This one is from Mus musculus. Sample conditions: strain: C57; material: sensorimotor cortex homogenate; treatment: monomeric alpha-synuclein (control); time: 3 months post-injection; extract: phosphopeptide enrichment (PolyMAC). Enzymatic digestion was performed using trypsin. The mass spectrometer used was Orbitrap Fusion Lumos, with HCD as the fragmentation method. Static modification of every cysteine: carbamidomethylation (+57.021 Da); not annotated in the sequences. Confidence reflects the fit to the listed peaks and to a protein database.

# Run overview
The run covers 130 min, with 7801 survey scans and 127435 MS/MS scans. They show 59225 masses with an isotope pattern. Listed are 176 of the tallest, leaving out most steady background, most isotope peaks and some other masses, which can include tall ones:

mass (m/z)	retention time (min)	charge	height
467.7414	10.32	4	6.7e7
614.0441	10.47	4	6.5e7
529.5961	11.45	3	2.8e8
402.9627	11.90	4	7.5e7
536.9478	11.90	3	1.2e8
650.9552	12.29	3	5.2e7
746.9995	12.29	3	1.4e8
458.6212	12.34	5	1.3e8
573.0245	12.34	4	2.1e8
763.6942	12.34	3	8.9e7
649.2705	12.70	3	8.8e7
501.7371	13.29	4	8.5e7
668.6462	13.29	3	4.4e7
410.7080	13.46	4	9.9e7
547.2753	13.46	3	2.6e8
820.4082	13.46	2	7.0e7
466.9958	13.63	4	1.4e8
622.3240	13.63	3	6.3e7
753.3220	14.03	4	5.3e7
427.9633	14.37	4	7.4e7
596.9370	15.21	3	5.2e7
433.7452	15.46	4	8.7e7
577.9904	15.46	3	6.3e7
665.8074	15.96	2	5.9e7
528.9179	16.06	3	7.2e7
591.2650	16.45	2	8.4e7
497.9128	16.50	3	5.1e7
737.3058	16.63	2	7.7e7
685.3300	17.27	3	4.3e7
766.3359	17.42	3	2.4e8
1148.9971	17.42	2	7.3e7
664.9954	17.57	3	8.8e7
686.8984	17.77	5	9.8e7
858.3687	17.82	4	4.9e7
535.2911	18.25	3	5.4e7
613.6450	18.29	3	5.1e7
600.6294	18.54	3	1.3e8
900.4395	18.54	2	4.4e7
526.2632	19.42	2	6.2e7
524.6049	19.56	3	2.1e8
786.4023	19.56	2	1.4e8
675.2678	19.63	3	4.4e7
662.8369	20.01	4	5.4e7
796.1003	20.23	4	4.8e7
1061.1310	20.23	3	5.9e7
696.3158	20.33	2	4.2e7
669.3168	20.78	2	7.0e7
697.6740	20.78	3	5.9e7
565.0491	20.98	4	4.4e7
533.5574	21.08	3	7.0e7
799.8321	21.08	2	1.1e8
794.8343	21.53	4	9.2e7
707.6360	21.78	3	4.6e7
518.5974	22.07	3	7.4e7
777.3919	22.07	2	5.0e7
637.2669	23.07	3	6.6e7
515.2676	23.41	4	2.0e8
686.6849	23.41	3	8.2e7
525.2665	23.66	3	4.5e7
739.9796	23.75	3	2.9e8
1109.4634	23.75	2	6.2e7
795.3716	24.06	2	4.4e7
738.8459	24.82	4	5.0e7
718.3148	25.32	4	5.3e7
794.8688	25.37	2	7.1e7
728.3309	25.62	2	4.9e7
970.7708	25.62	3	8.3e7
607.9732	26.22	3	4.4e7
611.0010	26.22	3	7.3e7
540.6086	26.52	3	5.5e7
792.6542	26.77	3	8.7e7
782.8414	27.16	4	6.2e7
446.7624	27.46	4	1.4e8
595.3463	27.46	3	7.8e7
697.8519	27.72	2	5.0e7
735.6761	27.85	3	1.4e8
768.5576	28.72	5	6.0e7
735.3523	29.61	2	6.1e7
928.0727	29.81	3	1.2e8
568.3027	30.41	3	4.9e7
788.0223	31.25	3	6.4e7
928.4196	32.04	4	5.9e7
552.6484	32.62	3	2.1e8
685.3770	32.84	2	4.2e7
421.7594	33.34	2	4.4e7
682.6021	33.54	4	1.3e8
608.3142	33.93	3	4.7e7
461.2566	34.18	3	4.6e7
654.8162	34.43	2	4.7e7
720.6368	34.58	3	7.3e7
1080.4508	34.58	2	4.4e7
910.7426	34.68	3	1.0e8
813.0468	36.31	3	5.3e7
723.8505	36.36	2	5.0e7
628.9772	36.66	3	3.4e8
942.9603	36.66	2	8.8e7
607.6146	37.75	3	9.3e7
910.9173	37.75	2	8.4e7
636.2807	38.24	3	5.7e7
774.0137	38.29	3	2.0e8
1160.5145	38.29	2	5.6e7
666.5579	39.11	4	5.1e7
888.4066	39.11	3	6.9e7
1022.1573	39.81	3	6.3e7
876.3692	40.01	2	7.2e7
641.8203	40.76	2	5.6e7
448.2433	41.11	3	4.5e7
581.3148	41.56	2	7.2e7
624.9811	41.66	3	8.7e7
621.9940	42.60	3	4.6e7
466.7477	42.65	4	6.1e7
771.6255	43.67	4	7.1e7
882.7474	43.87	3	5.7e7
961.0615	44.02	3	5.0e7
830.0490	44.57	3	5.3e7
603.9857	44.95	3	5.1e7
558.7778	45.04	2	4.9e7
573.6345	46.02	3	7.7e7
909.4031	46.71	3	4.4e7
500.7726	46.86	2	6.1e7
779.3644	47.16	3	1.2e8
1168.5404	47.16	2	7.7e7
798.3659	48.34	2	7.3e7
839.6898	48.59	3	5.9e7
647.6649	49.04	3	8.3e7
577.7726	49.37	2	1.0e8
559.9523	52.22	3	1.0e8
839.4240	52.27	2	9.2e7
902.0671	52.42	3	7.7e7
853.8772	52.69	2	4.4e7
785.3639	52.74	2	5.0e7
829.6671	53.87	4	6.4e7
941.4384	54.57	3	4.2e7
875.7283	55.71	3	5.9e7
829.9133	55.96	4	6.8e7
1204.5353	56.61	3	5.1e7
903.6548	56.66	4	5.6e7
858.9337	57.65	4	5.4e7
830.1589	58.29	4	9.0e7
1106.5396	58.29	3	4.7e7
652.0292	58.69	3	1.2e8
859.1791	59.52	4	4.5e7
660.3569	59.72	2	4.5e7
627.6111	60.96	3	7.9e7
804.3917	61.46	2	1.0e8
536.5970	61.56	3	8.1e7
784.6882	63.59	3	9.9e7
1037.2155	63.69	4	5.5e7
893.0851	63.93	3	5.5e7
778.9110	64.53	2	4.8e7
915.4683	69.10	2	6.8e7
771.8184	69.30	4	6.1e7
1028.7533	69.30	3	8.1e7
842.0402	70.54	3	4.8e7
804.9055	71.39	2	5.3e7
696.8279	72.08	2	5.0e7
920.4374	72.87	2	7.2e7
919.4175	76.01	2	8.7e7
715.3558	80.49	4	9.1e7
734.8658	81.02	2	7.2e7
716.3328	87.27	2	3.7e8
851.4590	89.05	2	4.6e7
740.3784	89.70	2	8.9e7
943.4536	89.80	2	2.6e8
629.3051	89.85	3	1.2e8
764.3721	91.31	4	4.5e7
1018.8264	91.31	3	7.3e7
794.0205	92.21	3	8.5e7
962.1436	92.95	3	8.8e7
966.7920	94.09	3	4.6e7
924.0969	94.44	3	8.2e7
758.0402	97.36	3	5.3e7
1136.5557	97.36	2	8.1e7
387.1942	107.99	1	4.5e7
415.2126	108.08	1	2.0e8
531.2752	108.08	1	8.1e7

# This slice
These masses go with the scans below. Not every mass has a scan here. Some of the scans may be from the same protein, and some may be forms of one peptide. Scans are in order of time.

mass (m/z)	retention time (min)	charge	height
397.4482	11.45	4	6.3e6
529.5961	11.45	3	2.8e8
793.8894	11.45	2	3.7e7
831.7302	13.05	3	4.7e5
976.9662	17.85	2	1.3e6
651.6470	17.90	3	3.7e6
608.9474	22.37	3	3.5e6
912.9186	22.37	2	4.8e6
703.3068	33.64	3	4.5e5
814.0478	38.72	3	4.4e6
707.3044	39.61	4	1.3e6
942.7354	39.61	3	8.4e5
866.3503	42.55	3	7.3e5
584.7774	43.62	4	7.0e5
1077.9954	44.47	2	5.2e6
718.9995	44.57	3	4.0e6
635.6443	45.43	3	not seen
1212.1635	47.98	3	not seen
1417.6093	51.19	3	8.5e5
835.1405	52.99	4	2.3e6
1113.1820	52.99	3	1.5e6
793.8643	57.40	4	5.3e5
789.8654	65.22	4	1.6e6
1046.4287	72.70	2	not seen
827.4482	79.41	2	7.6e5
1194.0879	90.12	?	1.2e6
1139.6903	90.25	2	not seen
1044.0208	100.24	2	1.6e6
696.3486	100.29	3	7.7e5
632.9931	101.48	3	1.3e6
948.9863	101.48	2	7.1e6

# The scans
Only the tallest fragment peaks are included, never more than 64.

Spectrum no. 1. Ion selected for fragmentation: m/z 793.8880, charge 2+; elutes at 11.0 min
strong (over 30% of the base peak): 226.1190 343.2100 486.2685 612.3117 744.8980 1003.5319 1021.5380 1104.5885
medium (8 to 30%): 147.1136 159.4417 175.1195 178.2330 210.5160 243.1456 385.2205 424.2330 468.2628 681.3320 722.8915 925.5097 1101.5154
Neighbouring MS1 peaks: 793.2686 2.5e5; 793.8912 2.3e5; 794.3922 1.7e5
Annotated peaks:
y1+: 175.12
internal NK: 243.15
y3+: 343.21
b4+: 385.22
b5-H2O+: 468.26
b5+: 486.27
y6+: 612.31
y7-H3PO4+: 681.33
p-H3PO4++: 744.90
y10-H3PO4+: 1003.53
y10+: 1101.52
y11-H3PO4+: 1104.59
Assignment: AANKTPPKS(ph)PGDPAR
Reliability: highly likely

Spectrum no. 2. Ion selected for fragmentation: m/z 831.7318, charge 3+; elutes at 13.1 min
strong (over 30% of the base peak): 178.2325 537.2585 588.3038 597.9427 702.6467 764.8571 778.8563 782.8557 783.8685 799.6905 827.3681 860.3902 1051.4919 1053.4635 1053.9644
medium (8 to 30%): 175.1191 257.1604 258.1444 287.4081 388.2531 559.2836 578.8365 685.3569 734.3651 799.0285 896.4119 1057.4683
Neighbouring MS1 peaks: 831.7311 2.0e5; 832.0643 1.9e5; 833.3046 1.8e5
Annotated peaks:
y2-H2O+: 257.16
y2-NH3+: 258.14
y3+: 388.25
b10++: 537.26
y6-H2O+: 685.36
b14++: 778.86
b15++: 827.37
b8+: 860.39
b19++: 1053.46
b19++ isotope: 1053.96
Assignment: RTQSSGQDGRPQEEPHAEDLQK
Reliability: about even

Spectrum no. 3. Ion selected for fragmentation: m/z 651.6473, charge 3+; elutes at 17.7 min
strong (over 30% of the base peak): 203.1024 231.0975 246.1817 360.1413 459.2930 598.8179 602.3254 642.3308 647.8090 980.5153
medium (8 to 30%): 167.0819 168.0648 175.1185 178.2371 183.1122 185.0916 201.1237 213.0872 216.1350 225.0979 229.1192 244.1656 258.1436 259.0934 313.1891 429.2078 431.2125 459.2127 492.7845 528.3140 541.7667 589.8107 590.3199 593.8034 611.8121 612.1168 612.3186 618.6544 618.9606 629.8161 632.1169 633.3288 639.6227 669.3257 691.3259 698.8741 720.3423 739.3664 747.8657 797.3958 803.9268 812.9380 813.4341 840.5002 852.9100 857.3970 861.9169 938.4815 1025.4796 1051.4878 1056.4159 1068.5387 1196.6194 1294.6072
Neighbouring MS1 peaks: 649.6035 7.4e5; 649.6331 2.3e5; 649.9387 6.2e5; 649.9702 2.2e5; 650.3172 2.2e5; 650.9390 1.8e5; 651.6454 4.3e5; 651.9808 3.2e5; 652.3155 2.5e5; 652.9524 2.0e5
Annotated peaks:
internal SP-H2O: 167.08
internal LS-H2O: 183.11
internal SP: 185.09
internal LS: 201.12
a2+: 203.10
b2-H2O+: 213.09
internal SK: 216.14
internal EV: 229.12
b2+: 231.10
internal EE: 259.09
internal PSK: 313.19
b3+: 360.14
a4+: 431.21
b4+: 459.21
y4+: 459.29
y10-H3PO4++: 492.78
y5-H3PO4+: 528.31
y10++: 541.77
y12-H3PO4++: 598.82
y13-H3PO4++: 642.33
y12++: 647.81
y13++: 691.33
y14-H3PO4++: 698.87
y14++: 747.87
y15++: 797.40
y16-H3PO4++: 812.94
y16-H3PO4++ isotope: 813.43
y8-H3PO4+: 840.50
y16-H2O++: 852.91
y16++: 861.92
y8+: 938.48
y12-H3PO4+: 1196.62
y12+: 1294.61
Assignment: TEEVLSPDGSPSKS(ph)PSKK
Reliability: highly likely

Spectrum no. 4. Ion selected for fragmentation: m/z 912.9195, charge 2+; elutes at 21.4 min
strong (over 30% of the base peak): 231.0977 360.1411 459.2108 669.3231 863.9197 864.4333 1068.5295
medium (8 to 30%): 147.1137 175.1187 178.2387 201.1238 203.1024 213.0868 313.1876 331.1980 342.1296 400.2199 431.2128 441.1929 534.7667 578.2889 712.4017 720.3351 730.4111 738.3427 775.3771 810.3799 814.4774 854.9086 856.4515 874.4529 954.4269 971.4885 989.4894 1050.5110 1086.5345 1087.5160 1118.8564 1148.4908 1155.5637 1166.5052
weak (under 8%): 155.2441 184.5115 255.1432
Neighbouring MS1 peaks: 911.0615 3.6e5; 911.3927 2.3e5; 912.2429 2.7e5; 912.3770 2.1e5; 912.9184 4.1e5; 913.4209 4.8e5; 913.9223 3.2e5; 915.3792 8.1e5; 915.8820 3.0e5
Compared with scan 3, this peptide measures about 128.10 Da lighter. The peaks in common include scan 3's b2+, b3+ and b4+. Moved by the same mass: scan 3's y4+ to 331.20 (y3+ here), y8+ to 810.38 (y7+ here), y12+ to 1166.51 (y11+ here).
Annotated peaks:
y1+: 147.11
internal LS: 201.12
a2+: 203.10
b2-H2O+: 213.09
b2+: 231.10
y3-H2O+: 313.19
y3+: 331.20
b3-H2O+: 342.13
b3+: 360.14
y4-H3PO4+: 400.22
a4+: 431.21
b4-H2O+: 441.19
b4+: 459.21
y11-H3PO4++: 534.77
y12-H3PO4++: 578.29
y7-H3PO4+: 712.40
y7+: 810.38
y9-H3PO4+: 856.45
p-H3PO4++: 863.92
y9+: 954.43
y10-H3PO4+: 971.49
y11-H3PO4+: 1068.53
y11-H2O+: 1148.49
y12-H3PO4+: 1155.56
y11+: 1166.51
Assignment: TEEVLSPDGSPSKS(ph)PSK
Reliability: highly likely

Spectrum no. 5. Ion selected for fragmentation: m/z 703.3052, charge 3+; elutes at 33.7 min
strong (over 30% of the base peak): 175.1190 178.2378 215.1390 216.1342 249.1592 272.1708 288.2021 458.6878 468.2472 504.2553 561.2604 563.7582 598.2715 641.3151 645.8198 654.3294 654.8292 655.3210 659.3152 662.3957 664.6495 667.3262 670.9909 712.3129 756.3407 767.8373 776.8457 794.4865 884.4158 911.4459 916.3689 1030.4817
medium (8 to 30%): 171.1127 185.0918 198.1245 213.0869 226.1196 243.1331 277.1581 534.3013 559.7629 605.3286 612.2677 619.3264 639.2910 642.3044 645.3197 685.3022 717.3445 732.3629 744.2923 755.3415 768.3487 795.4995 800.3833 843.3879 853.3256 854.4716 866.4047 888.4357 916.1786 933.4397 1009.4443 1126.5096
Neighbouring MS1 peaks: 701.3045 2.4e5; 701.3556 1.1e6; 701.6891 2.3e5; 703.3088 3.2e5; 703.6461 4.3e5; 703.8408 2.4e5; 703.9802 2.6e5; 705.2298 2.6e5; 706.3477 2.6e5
Annotated peaks:
y1+: 175.12
a2+: 215.14
b2+: 243.13
y7++: 458.69
y4+: 504.26
y9++: 563.76
y10-H3PO4++: 598.27
y5+: 641.32
b6-NH3+: 685.30
y12-H3PO4++: 712.31
y6+: 756.34
y13-H3PO4++: 776.85
y15-H3PO4++: 884.42
y7+: 916.37
y9+: 1126.51
Assignment: ELSKEDLS(ph)PICDHSQNR
Reliability: highly likely

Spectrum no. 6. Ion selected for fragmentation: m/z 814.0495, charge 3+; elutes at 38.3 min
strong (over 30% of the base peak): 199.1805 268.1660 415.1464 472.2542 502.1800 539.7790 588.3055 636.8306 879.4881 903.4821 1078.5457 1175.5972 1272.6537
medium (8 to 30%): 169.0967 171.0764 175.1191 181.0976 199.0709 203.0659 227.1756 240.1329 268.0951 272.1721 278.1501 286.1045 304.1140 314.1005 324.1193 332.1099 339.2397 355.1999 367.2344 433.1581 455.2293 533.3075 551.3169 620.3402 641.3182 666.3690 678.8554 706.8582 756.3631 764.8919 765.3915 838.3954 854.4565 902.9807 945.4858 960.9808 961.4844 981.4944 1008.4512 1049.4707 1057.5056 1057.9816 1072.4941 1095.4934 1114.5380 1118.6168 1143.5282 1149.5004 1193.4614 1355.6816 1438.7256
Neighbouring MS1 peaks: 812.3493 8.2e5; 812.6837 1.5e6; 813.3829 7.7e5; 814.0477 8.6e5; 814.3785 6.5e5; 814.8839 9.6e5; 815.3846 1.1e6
Annotated peaks:
internal PA: 169.10
y1+: 175.12
b2-H2O+: 199.07
internal SD: 203.07
internal PAV: 268.17
a3+: 304.11
b3-H2O+: 314.10
b3+: 332.11
internal SPAV: 355.20
internal PAVV: 367.23
b4-H2O+: 415.15
b4+: 433.16
b5-H2O+: 502.18
y9++: 539.78
y10++: 588.31
y11++: 636.83
y5+: 666.37
y17++: 960.98
y17++ isotope: 961.48
y8+: 981.49
y9+: 1078.55
y10+: 1175.60
y11+: 1272.65
y12-H3PO4+: 1355.68
Assignment: (ac)-SSDTSPAVVTT(ph)PPPPSMPHKER
Reliability: more likely than not
Alternative assignments: (ac)-SSDTSPAVVT(ph)TPPPPSMPHKER, less likely; (ac)-SSDTS(ph)PAVVTTPPPPSMPHKER, less likely
These differ only in where the modification sits.

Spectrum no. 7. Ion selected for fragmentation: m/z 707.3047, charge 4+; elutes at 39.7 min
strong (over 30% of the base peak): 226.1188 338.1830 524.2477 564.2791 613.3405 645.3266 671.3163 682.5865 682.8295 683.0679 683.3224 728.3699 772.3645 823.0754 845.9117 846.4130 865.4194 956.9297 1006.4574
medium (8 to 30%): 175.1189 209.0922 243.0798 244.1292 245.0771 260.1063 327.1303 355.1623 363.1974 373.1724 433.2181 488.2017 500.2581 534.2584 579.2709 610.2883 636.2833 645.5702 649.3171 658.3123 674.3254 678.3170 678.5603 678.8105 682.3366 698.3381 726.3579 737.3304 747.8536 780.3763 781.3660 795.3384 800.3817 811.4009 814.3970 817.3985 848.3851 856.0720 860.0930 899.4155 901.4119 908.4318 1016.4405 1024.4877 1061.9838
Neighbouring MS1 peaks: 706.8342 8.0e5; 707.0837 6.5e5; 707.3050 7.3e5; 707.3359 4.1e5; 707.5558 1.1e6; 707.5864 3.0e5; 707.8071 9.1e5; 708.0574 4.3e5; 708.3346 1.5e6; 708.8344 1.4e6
Annotated peaks:
y1+: 175.12
b2-H2O+: 226.12
b2+: 244.13
y2+: 338.18
b3-H2O+: 355.16
b3+: 373.17
b4+: 488.20
y4+: 524.25
y5+: 671.32
b12-H3PO4++: 678.81
y6+: 772.36
y13++: 800.38
y15-H3PO4++: 899.42
y7+: 901.41
y16-H3PO4++: 956.93
y17-H3PO4++: 1006.46
y8+: 1016.44
Assignment: DKEDTQVDS(ph)EARPMKDETFGEYR
Reliability: almost certain

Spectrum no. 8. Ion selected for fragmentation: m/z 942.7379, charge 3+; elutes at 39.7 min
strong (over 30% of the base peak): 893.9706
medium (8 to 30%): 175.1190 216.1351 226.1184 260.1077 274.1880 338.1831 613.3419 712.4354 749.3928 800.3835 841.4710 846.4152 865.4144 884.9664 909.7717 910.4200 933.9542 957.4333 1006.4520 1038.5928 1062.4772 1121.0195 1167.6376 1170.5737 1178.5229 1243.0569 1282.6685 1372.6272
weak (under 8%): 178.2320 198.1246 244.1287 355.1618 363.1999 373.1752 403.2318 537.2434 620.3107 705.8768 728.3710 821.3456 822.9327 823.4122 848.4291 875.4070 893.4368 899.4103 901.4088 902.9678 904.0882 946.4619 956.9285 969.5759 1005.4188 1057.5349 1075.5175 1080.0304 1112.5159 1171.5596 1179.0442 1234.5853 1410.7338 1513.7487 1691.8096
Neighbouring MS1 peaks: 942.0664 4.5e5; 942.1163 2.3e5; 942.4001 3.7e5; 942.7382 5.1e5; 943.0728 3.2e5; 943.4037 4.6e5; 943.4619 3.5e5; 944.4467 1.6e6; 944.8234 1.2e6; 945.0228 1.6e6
The same neutral mass as scan 7, in a different charge state and at about the same time. The peaks in common include that scan's b2+, b3+, y1+, y2+, y7+ and y13++.
Annotated peaks:
y1+: 175.12
a2+: 216.14
b2-H2O+: 226.12
b2+: 244.13
y2+: 338.18
b3-H2O+: 355.16
b3+: 373.18
y13++: 800.38
y15-H3PO4++: 899.41
y7+: 901.41
y16-H3PO4++: 956.93
y16-H3PO4++ isotope: 957.43
y19-H3PO4++: 1121.02
y20-H3PO4++: 1178.52
y21-H3PO4++: 1243.06
y11+: 1372.63
Assignment: DKEDTQVDS(ph)EARPMKDETFGEYR
Reliability: almost certain

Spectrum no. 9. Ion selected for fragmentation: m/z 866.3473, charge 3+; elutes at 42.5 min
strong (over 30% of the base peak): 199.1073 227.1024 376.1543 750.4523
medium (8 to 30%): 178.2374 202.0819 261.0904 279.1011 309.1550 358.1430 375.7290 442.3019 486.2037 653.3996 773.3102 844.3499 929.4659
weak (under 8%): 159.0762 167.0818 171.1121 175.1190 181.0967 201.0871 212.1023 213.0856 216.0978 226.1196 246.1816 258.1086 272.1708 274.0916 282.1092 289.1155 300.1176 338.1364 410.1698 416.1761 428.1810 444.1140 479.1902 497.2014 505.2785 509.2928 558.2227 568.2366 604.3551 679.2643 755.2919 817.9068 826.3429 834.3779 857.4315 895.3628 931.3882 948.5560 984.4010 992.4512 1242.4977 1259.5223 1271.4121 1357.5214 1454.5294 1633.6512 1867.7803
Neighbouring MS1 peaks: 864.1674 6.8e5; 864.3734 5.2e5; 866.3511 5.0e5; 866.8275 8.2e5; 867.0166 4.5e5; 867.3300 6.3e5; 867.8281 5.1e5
Annotated peaks:
b2+: 202.08
y2+: 246.18
b3+: 289.12
y7++: 375.73
y4+: 442.30
y10-H3PO4++: 509.29
y6+: 653.40
y7+: 750.45
y9+: 948.56
b11-H3PO4+: 1271.41
Assignment: SNSQCDS(ph)HDEEIS(ph)PTPPNPVVK
Reliability: more likely than not
Alternative assignments: SNS(ph)QCDSHDEEIS(ph)PTPPNPVVK, less likely
These differ only in where the modification sits.

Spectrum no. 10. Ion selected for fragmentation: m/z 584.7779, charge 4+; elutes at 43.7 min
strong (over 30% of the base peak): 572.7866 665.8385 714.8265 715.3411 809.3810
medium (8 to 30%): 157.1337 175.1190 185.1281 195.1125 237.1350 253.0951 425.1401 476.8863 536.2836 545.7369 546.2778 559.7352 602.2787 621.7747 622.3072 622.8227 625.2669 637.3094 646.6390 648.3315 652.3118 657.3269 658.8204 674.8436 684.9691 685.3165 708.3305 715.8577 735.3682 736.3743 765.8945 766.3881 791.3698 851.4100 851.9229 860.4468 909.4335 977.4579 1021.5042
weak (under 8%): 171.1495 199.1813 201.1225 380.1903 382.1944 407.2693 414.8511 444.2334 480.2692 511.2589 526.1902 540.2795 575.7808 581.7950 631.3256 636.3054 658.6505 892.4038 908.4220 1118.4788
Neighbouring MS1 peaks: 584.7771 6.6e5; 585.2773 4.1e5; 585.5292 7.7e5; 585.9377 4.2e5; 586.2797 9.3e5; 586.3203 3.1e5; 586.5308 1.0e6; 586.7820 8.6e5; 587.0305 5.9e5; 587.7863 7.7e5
Annotated peaks:
a2+: 157.13
y1+: 175.12
b2+: 185.13
internal TV: 201.12
internal VH: 237.14
internal HD: 253.10
y9+++: 414.85
internal HDGD: 425.14
y11+++: 476.89
internal SVHR: 480.27
b5+: 536.28
y9-H3PO4++: 572.79
y9++: 621.77
y11-H3PO4++: 665.84
y17+++: 684.97
b7+: 708.33
y11++: 714.83
y13-H3PO4++: 765.89
b8-H2O+: 791.37
b8+: 809.38
y7-H3PO4+: 851.41
y15-H3PO4++: 851.92
y16-H3PO4++: 909.43
Assignment: ALVHDGDTVSVHRPS(ph)FYAER
Reliability: almost certain

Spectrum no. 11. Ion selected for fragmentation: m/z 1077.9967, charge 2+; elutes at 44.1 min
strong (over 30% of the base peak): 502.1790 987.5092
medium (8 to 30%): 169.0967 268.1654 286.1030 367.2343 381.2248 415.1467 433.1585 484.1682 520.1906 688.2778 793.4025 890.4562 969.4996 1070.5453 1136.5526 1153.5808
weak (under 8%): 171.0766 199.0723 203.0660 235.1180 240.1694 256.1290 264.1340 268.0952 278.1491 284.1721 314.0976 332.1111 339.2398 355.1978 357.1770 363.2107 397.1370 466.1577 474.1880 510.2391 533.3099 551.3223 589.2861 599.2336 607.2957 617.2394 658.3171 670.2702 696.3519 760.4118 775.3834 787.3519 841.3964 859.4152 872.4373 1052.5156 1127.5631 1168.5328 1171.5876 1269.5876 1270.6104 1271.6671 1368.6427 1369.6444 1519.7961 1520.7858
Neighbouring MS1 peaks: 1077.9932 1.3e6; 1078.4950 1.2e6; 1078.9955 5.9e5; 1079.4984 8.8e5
Annotated peaks:
internal PA: 169.10
b2-H2O+: 199.07
internal SD: 203.07
internal PH: 235.12
internal SPA: 256.13
internal PAV: 268.17
y2+: 284.17
b3-H2O+: 314.10
b3+: 332.11
internal SPAV: 355.20
internal TSPA: 357.18
internal PAVV: 367.23
y3+: 381.22
b4-H2O+: 415.15
b4+: 433.16
b5-H2O+: 502.18
internal PPPSM: 510.24
b5+: 520.19
b6-H2O+: 599.23
internal PPPPSM: 607.30
b6+: 617.24
b7-H2O+: 670.27
b7+: 688.28
y6+: 696.35
y7-H2O+: 775.38
b8+: 787.35
y7+: 793.40
y8-H2O+: 872.44
y8+: 890.46
y9-H2O+: 969.50
y9+: 987.51
y10-H3PO4+: 1070.55
y10+: 1168.53
y11-H3PO4+: 1171.59
y11+: 1269.59
y12+: 1368.64
Assignment: (ac)-SSDTSPAVVTT(ph)PPPPSMPHK
Reliability: almost certain

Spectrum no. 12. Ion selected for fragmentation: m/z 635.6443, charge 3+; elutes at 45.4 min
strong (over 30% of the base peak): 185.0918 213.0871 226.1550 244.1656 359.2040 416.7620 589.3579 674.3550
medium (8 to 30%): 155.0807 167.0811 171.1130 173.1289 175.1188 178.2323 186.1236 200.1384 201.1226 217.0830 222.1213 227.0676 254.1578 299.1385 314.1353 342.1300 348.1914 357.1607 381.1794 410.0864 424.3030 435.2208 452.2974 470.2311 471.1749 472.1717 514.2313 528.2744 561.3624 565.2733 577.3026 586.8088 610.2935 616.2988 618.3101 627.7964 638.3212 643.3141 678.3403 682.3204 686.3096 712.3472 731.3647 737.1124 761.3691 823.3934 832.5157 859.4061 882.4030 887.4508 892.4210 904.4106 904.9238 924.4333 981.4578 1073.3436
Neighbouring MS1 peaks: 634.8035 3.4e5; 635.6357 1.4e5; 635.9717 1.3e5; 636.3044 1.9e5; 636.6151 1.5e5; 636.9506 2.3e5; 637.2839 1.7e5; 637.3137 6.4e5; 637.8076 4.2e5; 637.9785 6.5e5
Annotated peaks:
b2+: 171.11
y3-NH3+: 348.19
y5+: 577.30
y6+: 674.36
y13++: 682.32
y7+: 761.37
b8+: 823.39
b9-H2O+: 892.42
y8+: 924.43
b10+: 981.46
Assignment: VAELEHGSSAYSPPDAFK
Reliability: highly likely

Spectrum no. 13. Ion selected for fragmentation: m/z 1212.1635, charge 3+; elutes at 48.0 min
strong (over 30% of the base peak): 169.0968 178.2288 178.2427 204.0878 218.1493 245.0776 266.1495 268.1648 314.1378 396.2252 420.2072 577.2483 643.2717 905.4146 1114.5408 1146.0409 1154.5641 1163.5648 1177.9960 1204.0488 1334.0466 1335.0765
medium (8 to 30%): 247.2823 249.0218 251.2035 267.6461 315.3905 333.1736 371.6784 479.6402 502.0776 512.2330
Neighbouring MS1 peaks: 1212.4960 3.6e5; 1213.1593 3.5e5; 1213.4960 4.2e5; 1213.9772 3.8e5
Annotated peaks:
y2+: 218.15
y3+: 333.17
y5+: 577.25
b6+: 643.27
y8+: 905.41
y24-H3PO4++: 1334.05
Assignment: VMDEPAVQPSEPVS(ph)PSCDYDTETDEAKEDDAK
Reliability: less likely
Alternative assignments: VMDEPAVQPSEPVSPS(ph)CDYDTETDEAKEDDAK, less likely; VMDEPAVQPSEPVSPSCDYDT(ph)ETDEAKEDDAK, less likely; VMDEPAVQPS(ph)EPVSPSCDYDTETDEAKEDDAK, less likely
These differ only in where the modification sits.

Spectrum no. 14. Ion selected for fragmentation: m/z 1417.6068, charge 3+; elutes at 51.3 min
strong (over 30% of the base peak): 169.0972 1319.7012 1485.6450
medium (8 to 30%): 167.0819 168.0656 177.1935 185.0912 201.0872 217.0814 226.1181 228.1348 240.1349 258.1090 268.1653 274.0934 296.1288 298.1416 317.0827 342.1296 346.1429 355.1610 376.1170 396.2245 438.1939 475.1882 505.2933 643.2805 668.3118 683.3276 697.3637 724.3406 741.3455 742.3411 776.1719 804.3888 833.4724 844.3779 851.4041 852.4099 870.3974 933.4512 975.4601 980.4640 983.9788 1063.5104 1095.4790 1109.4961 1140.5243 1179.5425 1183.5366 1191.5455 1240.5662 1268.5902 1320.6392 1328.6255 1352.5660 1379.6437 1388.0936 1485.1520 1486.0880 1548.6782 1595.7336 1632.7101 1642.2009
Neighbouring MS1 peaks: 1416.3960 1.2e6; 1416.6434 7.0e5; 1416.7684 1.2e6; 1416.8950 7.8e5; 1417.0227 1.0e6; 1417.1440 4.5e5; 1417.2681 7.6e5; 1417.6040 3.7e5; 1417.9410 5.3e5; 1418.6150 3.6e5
Annotated peaks:
internal PAV: 268.17
internal EPA: 298.14
internal DEP: 342.13
b3+: 346.14
internal MDE: 376.12
internal PAVQ: 396.22
b4+: 475.19
y5+: 505.29
b6+: 643.28
b7-H2O+: 724.34
b7+: 742.34
y8+: 833.47
b8+: 870.40
y17++: 933.45
y18-NH3++: 975.46
y10+: 1063.51
b11+: 1183.54
y12+: 1320.64
y24++: 1352.57
b13+: 1379.64
y27-H3PO4++: 1485.15
y27-H3PO4++ isotope: 1485.65
y29++: 1642.20
Assignment: VMDEPAVQPSEPVS(ph)PSCDYDTETDEAKEDDAKESLSAK at M+1
Reliability: more likely than not

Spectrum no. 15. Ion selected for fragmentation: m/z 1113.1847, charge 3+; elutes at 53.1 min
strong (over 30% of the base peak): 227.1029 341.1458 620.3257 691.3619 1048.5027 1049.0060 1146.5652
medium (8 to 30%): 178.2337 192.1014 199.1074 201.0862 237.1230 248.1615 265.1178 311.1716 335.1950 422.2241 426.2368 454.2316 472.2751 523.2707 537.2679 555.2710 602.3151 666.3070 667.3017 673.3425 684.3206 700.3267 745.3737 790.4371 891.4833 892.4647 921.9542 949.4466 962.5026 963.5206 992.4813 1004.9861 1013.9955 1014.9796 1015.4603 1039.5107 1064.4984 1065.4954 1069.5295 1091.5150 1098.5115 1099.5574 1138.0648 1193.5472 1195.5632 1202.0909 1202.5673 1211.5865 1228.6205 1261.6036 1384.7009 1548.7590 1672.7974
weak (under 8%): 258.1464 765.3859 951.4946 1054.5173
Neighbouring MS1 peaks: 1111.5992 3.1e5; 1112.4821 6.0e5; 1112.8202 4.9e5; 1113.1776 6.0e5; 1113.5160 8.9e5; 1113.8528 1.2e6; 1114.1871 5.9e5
Annotated peaks:
internal TP: 199.11
internal PE: 227.10
a2+: 237.12
y2+: 248.16
b2+: 265.12
y3+: 335.20
internal PEN: 341.15
y4+: 422.22
internal PENL: 454.23
y5+: 523.27
y6-H2O+: 602.32
y6+: 620.33
y7-H2O+: 673.34
internal PENLTE: 684.32
y7+: 691.36
b6-H2O+: 700.33
y15-H2O++: 765.39
y8+: 790.44
y9+: 891.48
y18++: 921.95
y10+: 962.50
y20-H2O++: 1004.99
y20++: 1014.00
y21-H3PO4++: 1048.50
y21-H3PO4++ isotope: 1049.01
y11+: 1099.56
y23-H3PO4++: 1146.57
y23++: 1195.56
y12-NH3+: 1211.59
y12+: 1228.62
y25-H3PO4++: 1261.60
y14+: 1384.70
Assignment: YTPENLTEPVS(ph)PSASHYGVEHATVAPTSSTK
Reliability: highly likely
Alternative assignments: YTPENLTEPVSPS(ph)ASHYGVEHATVAPTSSTK, less likely
These differ only in where the modification sits.

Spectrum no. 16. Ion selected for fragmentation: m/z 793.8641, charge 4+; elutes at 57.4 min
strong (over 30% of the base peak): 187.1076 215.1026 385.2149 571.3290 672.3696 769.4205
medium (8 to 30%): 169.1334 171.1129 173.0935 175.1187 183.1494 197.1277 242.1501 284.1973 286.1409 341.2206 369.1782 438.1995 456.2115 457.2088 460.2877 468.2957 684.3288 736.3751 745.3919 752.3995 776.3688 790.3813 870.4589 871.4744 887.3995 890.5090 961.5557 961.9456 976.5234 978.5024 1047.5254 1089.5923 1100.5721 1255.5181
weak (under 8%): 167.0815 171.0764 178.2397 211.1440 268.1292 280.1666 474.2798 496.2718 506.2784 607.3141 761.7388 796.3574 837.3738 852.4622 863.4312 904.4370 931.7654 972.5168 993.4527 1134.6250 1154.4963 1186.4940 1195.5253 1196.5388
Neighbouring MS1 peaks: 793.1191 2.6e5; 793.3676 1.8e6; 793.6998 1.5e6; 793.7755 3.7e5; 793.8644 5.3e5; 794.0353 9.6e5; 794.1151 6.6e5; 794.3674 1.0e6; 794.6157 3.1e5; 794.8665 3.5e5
Annotated peaks:
b2+: 171.11
b3+: 284.20
y7++: 438.20
y4+: 474.28
y5+: 571.33
b9+: 890.51
b10+: 961.56
b11+: 1089.59
y10-NH3+: 1186.49
Assignment: LGLAVIHGEAQCTELDM(ox)DDGRHS(ph)PPMVK
Reliability: about even
Alternative assignments: LGLAVIHGEAQCT(ph)ELDM(ox)DDGRHSPPMVK, less likely
These differ only in where the modification sits.

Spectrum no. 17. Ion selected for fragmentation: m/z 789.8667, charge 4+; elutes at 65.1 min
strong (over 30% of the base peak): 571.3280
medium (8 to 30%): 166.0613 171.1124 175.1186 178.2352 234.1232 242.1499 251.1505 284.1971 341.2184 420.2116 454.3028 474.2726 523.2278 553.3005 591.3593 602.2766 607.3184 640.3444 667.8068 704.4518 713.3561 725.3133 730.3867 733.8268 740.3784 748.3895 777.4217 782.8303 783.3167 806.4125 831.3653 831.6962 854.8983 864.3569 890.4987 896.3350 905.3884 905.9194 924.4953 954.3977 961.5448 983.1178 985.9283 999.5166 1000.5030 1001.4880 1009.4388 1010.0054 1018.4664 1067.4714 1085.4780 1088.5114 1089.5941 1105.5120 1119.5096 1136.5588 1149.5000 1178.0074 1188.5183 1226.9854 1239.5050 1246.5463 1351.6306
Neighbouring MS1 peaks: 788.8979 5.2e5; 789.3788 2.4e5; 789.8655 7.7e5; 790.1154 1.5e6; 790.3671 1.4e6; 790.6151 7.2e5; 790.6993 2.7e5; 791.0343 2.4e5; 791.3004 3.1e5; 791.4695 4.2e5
Annotated peaks:
b2+: 171.11
internal GLA: 242.15
internal IH: 251.15
b3+: 284.20
internal GLAV: 341.22
b5+: 454.30
y4+: 474.27
y5+: 571.33
y10++: 602.28
y6-H3PO4+: 640.34
b7+: 704.45
y12++: 725.31
y13-H3PO4++: 733.83
b14++: 740.38
y7-H3PO4+: 777.42
y13++: 782.83
y15-H3PO4++: 854.90
b9+: 890.50
y16++: 954.40
b10+: 961.54
y9+: 1088.51
b11+: 1089.59
y20-H3PO4++: 1149.50
y21-H3PO4++: 1178.01
y21++: 1226.99
y22-H3PO4++: 1246.55
y12-H3PO4+: 1351.63
Assignment: LGLAVIHGEAQCTELDMDDGRHS(ph)PPMVK
Reliability: almost certain

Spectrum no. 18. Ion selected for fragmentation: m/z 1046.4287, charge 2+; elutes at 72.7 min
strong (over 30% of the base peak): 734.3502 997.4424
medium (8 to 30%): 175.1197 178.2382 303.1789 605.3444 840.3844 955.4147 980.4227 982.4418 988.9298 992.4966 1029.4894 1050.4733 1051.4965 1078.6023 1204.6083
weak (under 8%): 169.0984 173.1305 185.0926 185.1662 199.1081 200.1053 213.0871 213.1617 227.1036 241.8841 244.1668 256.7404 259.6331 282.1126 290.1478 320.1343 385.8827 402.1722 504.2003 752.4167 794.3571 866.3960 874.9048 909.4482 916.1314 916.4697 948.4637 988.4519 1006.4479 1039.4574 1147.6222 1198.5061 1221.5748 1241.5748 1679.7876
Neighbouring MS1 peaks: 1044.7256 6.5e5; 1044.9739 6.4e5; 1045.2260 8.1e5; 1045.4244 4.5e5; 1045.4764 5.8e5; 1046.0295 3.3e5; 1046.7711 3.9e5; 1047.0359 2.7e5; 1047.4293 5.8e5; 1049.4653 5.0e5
Annotated peaks:
y1+: 175.12
internal PD-CO: 185.09
internal PD: 213.09
y2+: 303.18
y11++: 734.35
y13++: 840.38
y14-H3PO4++: 874.90
y7+: 955.41
p-H3PO4++: 997.44
b9-H3PO4+: 1039.46
y9+: 1198.51
y13+: 1679.79
Assignment: NMS(ph)PDLRQDFNMMEQR
Reliability: highly likely

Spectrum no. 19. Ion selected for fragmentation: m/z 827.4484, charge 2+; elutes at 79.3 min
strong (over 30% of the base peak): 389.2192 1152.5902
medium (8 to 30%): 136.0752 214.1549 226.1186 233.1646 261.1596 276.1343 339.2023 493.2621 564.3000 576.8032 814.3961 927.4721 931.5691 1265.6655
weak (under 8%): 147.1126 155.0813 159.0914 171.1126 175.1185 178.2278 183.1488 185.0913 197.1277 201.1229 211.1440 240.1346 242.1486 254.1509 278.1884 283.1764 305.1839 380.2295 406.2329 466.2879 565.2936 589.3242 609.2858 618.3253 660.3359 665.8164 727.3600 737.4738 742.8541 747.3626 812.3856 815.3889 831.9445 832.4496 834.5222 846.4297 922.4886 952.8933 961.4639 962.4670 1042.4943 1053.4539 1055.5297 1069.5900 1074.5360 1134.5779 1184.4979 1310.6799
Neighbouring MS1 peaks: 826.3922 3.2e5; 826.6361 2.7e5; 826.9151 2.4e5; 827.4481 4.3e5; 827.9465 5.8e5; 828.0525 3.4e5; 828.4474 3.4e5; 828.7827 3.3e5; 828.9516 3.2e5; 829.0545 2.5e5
Annotated peaks:
imm. Y: 136.08
y1+: 147.11
internal IP-CO: 183.15
y2-NH3+: 201.12
internal IP: 211.14
internal QI-CO: 214.15
internal PQ: 226.12
a2+: 233.16
internal QI: 242.15
b2+: 261.16
internal FQ: 276.13
y3+: 305.18
internal QIP: 339.20
b3+: 389.22
y4+: 406.23
y5+: 493.26
y6+: 564.30
y11++: 576.80
internal PQISYA: 660.34
y7+: 727.36
y8+: 814.40
y9+: 927.47
y10+: 1055.53
y11-H2O+: 1134.58
y11+: 1152.59
y12+: 1265.67
Assignment: LFQIPQISYASTSAK
Reliability: almost certain

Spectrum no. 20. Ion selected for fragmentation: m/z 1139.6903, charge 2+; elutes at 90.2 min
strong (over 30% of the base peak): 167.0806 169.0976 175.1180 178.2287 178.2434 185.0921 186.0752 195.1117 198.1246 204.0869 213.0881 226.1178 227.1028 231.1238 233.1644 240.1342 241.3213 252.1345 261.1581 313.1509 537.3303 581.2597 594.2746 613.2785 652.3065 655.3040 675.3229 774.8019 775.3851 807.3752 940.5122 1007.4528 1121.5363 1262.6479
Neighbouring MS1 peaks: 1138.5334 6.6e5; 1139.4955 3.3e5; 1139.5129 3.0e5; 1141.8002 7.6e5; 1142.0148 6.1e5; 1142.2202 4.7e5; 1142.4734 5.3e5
Annotated peaks: none
Assignment: no peptide assigned

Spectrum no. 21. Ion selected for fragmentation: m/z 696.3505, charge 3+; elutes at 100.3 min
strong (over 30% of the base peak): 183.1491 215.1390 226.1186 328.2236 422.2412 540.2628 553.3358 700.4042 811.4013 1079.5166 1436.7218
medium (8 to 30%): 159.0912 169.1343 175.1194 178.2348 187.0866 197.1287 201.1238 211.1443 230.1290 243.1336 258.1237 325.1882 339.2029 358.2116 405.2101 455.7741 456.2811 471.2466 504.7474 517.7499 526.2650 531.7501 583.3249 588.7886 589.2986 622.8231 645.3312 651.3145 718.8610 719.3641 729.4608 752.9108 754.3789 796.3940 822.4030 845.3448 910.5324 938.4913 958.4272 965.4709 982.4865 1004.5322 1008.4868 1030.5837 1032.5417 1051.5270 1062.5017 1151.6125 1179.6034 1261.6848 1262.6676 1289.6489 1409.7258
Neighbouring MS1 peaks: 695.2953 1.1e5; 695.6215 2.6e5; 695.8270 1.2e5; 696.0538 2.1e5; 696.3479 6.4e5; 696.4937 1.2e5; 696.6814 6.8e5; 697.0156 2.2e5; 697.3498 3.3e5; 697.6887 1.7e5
Annotated peaks:
imm. W: 159.09
internal PI-CO: 183.15
internal PI: 211.14
y2-H3PO4+: 215.14
internal PQ: 226.12
a2+: 230.13
b2+: 258.12
internal NPI: 325.19
y3-H3PO4+: 328.22
internal PQL: 339.20
internal PIF: 358.21
y4-H3PO4+: 456.28
b4+: 471.25
b10-NH3++: 531.75
b10++: 540.26
y5-H3PO4+: 553.34
internal PIFPQ: 583.32
b11++: 588.79
b12++: 645.33
y5+: 651.31
y6-H3PO4+: 700.40
b13++: 718.86
b13++ isotope: 719.36
b6+: 754.38
b7+: 811.40
y8-H3PO4+: 910.53
b9+: 965.47
a10+: 1051.53
b10+: 1079.52
b12+: 1289.65
b13+: 1436.72
Assignment: AWGRPWGPGNPIFPQLT(ph)L
Reliability: almost certain

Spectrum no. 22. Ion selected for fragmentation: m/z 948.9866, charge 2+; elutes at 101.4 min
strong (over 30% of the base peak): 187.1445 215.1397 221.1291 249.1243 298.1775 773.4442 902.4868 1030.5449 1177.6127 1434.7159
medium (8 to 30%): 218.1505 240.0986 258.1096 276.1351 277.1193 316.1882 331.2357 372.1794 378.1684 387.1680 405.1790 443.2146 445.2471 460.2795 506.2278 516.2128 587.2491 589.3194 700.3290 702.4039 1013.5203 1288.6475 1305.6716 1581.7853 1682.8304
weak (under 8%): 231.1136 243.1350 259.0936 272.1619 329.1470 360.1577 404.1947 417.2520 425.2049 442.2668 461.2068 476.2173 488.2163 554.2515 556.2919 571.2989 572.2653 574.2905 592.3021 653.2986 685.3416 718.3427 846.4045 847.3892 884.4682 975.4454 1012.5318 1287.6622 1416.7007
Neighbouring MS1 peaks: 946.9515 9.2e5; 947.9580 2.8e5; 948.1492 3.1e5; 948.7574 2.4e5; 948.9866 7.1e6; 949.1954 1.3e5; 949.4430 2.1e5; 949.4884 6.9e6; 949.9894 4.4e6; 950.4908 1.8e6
Annotated peaks:
a2+: 187.14
b2+: 215.14
y2+: 218.15
internal TF-CO: 221.13
internal TF-H2O: 231.11
internal EQ-H2O: 240.10
internal LE: 243.14
internal TF: 249.12
internal EQ: 258.11
internal EE: 259.09
internal QF: 276.14
internal FE: 277.12
b3-H2O+: 298.18
b3+: 316.19
internal QEA: 329.15
y3+: 331.24
internal TFE-H2O: 360.16
internal LEE: 372.18
internal TFE: 378.17
internal FEQ-H2O: 387.17
internal QFQ: 404.19
internal FEQ: 405.18
y4-H2O+: 442.27
internal EALE: 443.21
b4-H2O+: 445.25
y4+: 460.28
internal FQEA: 476.22
internal TFEQ: 506.23
b5-H2O+: 574.29
y5+: 589.32
b5+: 592.30
y6+: 702.40
y7+: 773.44
y8-H2O+: 884.47
y8+: 902.49
y9-H2O+: 1012.53
y9-NH3+: 1013.52
y9+: 1030.54
y10+: 1177.61
y11-H2O+: 1287.66
y11-NH3+: 1288.65
y11+: 1305.67
y12-H2O+: 1416.70
y12+: 1434.72
y13+: 1581.79
y14+: 1682.83
Assignment: TITFEQFQEALEELAK
Reliability: almost certain

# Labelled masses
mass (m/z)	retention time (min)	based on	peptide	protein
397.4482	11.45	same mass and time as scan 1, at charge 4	AANKTPPKS(ph)PGDPAR	Tppp
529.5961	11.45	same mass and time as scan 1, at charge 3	AANKTPPKS(ph)PGDPAR	Tppp
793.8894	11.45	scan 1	AANKTPPKS(ph)PGDPAR	Tppp
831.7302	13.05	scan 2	RTQSSGQDGRPQEEPHAEDLQK (uncertain)	Pip5k1c, if the peptide is right
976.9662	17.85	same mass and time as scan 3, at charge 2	TEEVLSPDGSPSKS(ph)PSKK	Add3
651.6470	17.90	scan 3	TEEVLSPDGSPSKS(ph)PSKK	Add3
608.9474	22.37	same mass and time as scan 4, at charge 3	TEEVLSPDGSPSKS(ph)PSK	Add3
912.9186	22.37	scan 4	TEEVLSPDGSPSKS(ph)PSK	Add3
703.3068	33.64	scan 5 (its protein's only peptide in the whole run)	ELSKEDLS(ph)PICDHSQNR	Ptpn2 (rests on one peptide)
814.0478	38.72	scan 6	(ac)-SSDTSPAVVTT(ph)PPPPSMPHKER (site uncertain)	Add3
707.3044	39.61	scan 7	DKEDTQVDS(ph)EARPMKDETFGEYR	L1cam
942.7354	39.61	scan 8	DKEDTQVDS(ph)EARPMKDETFGEYR	L1cam
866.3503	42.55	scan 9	SNSQCDS(ph)HDEEIS(ph)PTPPNPVVK (site uncertain)	Prkar1b
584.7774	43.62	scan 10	ALVHDGDTVSVHRPS(ph)FYAER	Pip5k1c
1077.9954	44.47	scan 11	(ac)-SSDTSPAVVTT(ph)PPPPSMPHK	Add3
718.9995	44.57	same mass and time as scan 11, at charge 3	(ac)-SSDTSPAVVTT(ph)PPPPSMPHK	Add3
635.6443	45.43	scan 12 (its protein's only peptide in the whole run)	VAELEHGSSAYSPPDAFK	Nptxr (rests on one peptide)
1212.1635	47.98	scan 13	VMDEPAVQPSEPVS(ph)PSCDYDTETDEAKEDDAK (only a guess)	Dgkh, if the peptide is right
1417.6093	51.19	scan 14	VMDEPAVQPSEPVS(ph)PSCDYDTETDEAKEDDAKESLSAK at M+1 (uncertain)	Dgkh, if the peptide is right
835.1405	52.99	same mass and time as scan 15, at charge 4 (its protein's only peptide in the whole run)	YTPENLTEPVS(ph)PSASHYGVEHATVAPTSSTK (site uncertain)	Yes1 (rests on one peptide)
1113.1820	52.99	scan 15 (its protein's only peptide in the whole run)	YTPENLTEPVS(ph)PSASHYGVEHATVAPTSSTK (site uncertain)	Yes1 (rests on one peptide)
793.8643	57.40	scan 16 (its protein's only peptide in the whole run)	LGLAVIHGEAQCTELDM(ox)DDGRHS(ph)PPMVK (site uncertain)	Prpsap1 (rests on one peptide)
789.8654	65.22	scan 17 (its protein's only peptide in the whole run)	LGLAVIHGEAQCTELDMDDGRHS(ph)PPMVK	Prpsap1 (rests on one peptide)
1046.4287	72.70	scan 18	NMS(ph)PDLRQDFNMMEQR	Add3
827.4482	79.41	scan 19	LFQIPQISYASTSAK	Grm3 (or a close relative)
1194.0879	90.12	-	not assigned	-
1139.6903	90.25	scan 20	not assigned	-
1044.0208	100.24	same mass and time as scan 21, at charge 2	AWGRPWGPGNPIFPQLT(ph)L	Gpr162
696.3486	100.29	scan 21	AWGRPWGPGNPIFPQLT(ph)L	Gpr162
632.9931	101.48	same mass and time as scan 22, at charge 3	TITFEQFQEALEELAK	Tppp
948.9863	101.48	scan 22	TITFEQFQEALEELAK	Tppp

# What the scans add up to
- Scans 1 and 22: 2 peptides of Tubulin polymerization-promoting protein (Tppp, Q7TQD2). These scans cover residues 11-25 and 109-124 of its 218 residues.
- Scans 3, 4, 6, 11 and 18: 5 peptides of Gamma-adducin (Add3, Q9QYB5). These scans cover residues 2-23, 40-55 and 668-685 of its 706 residues.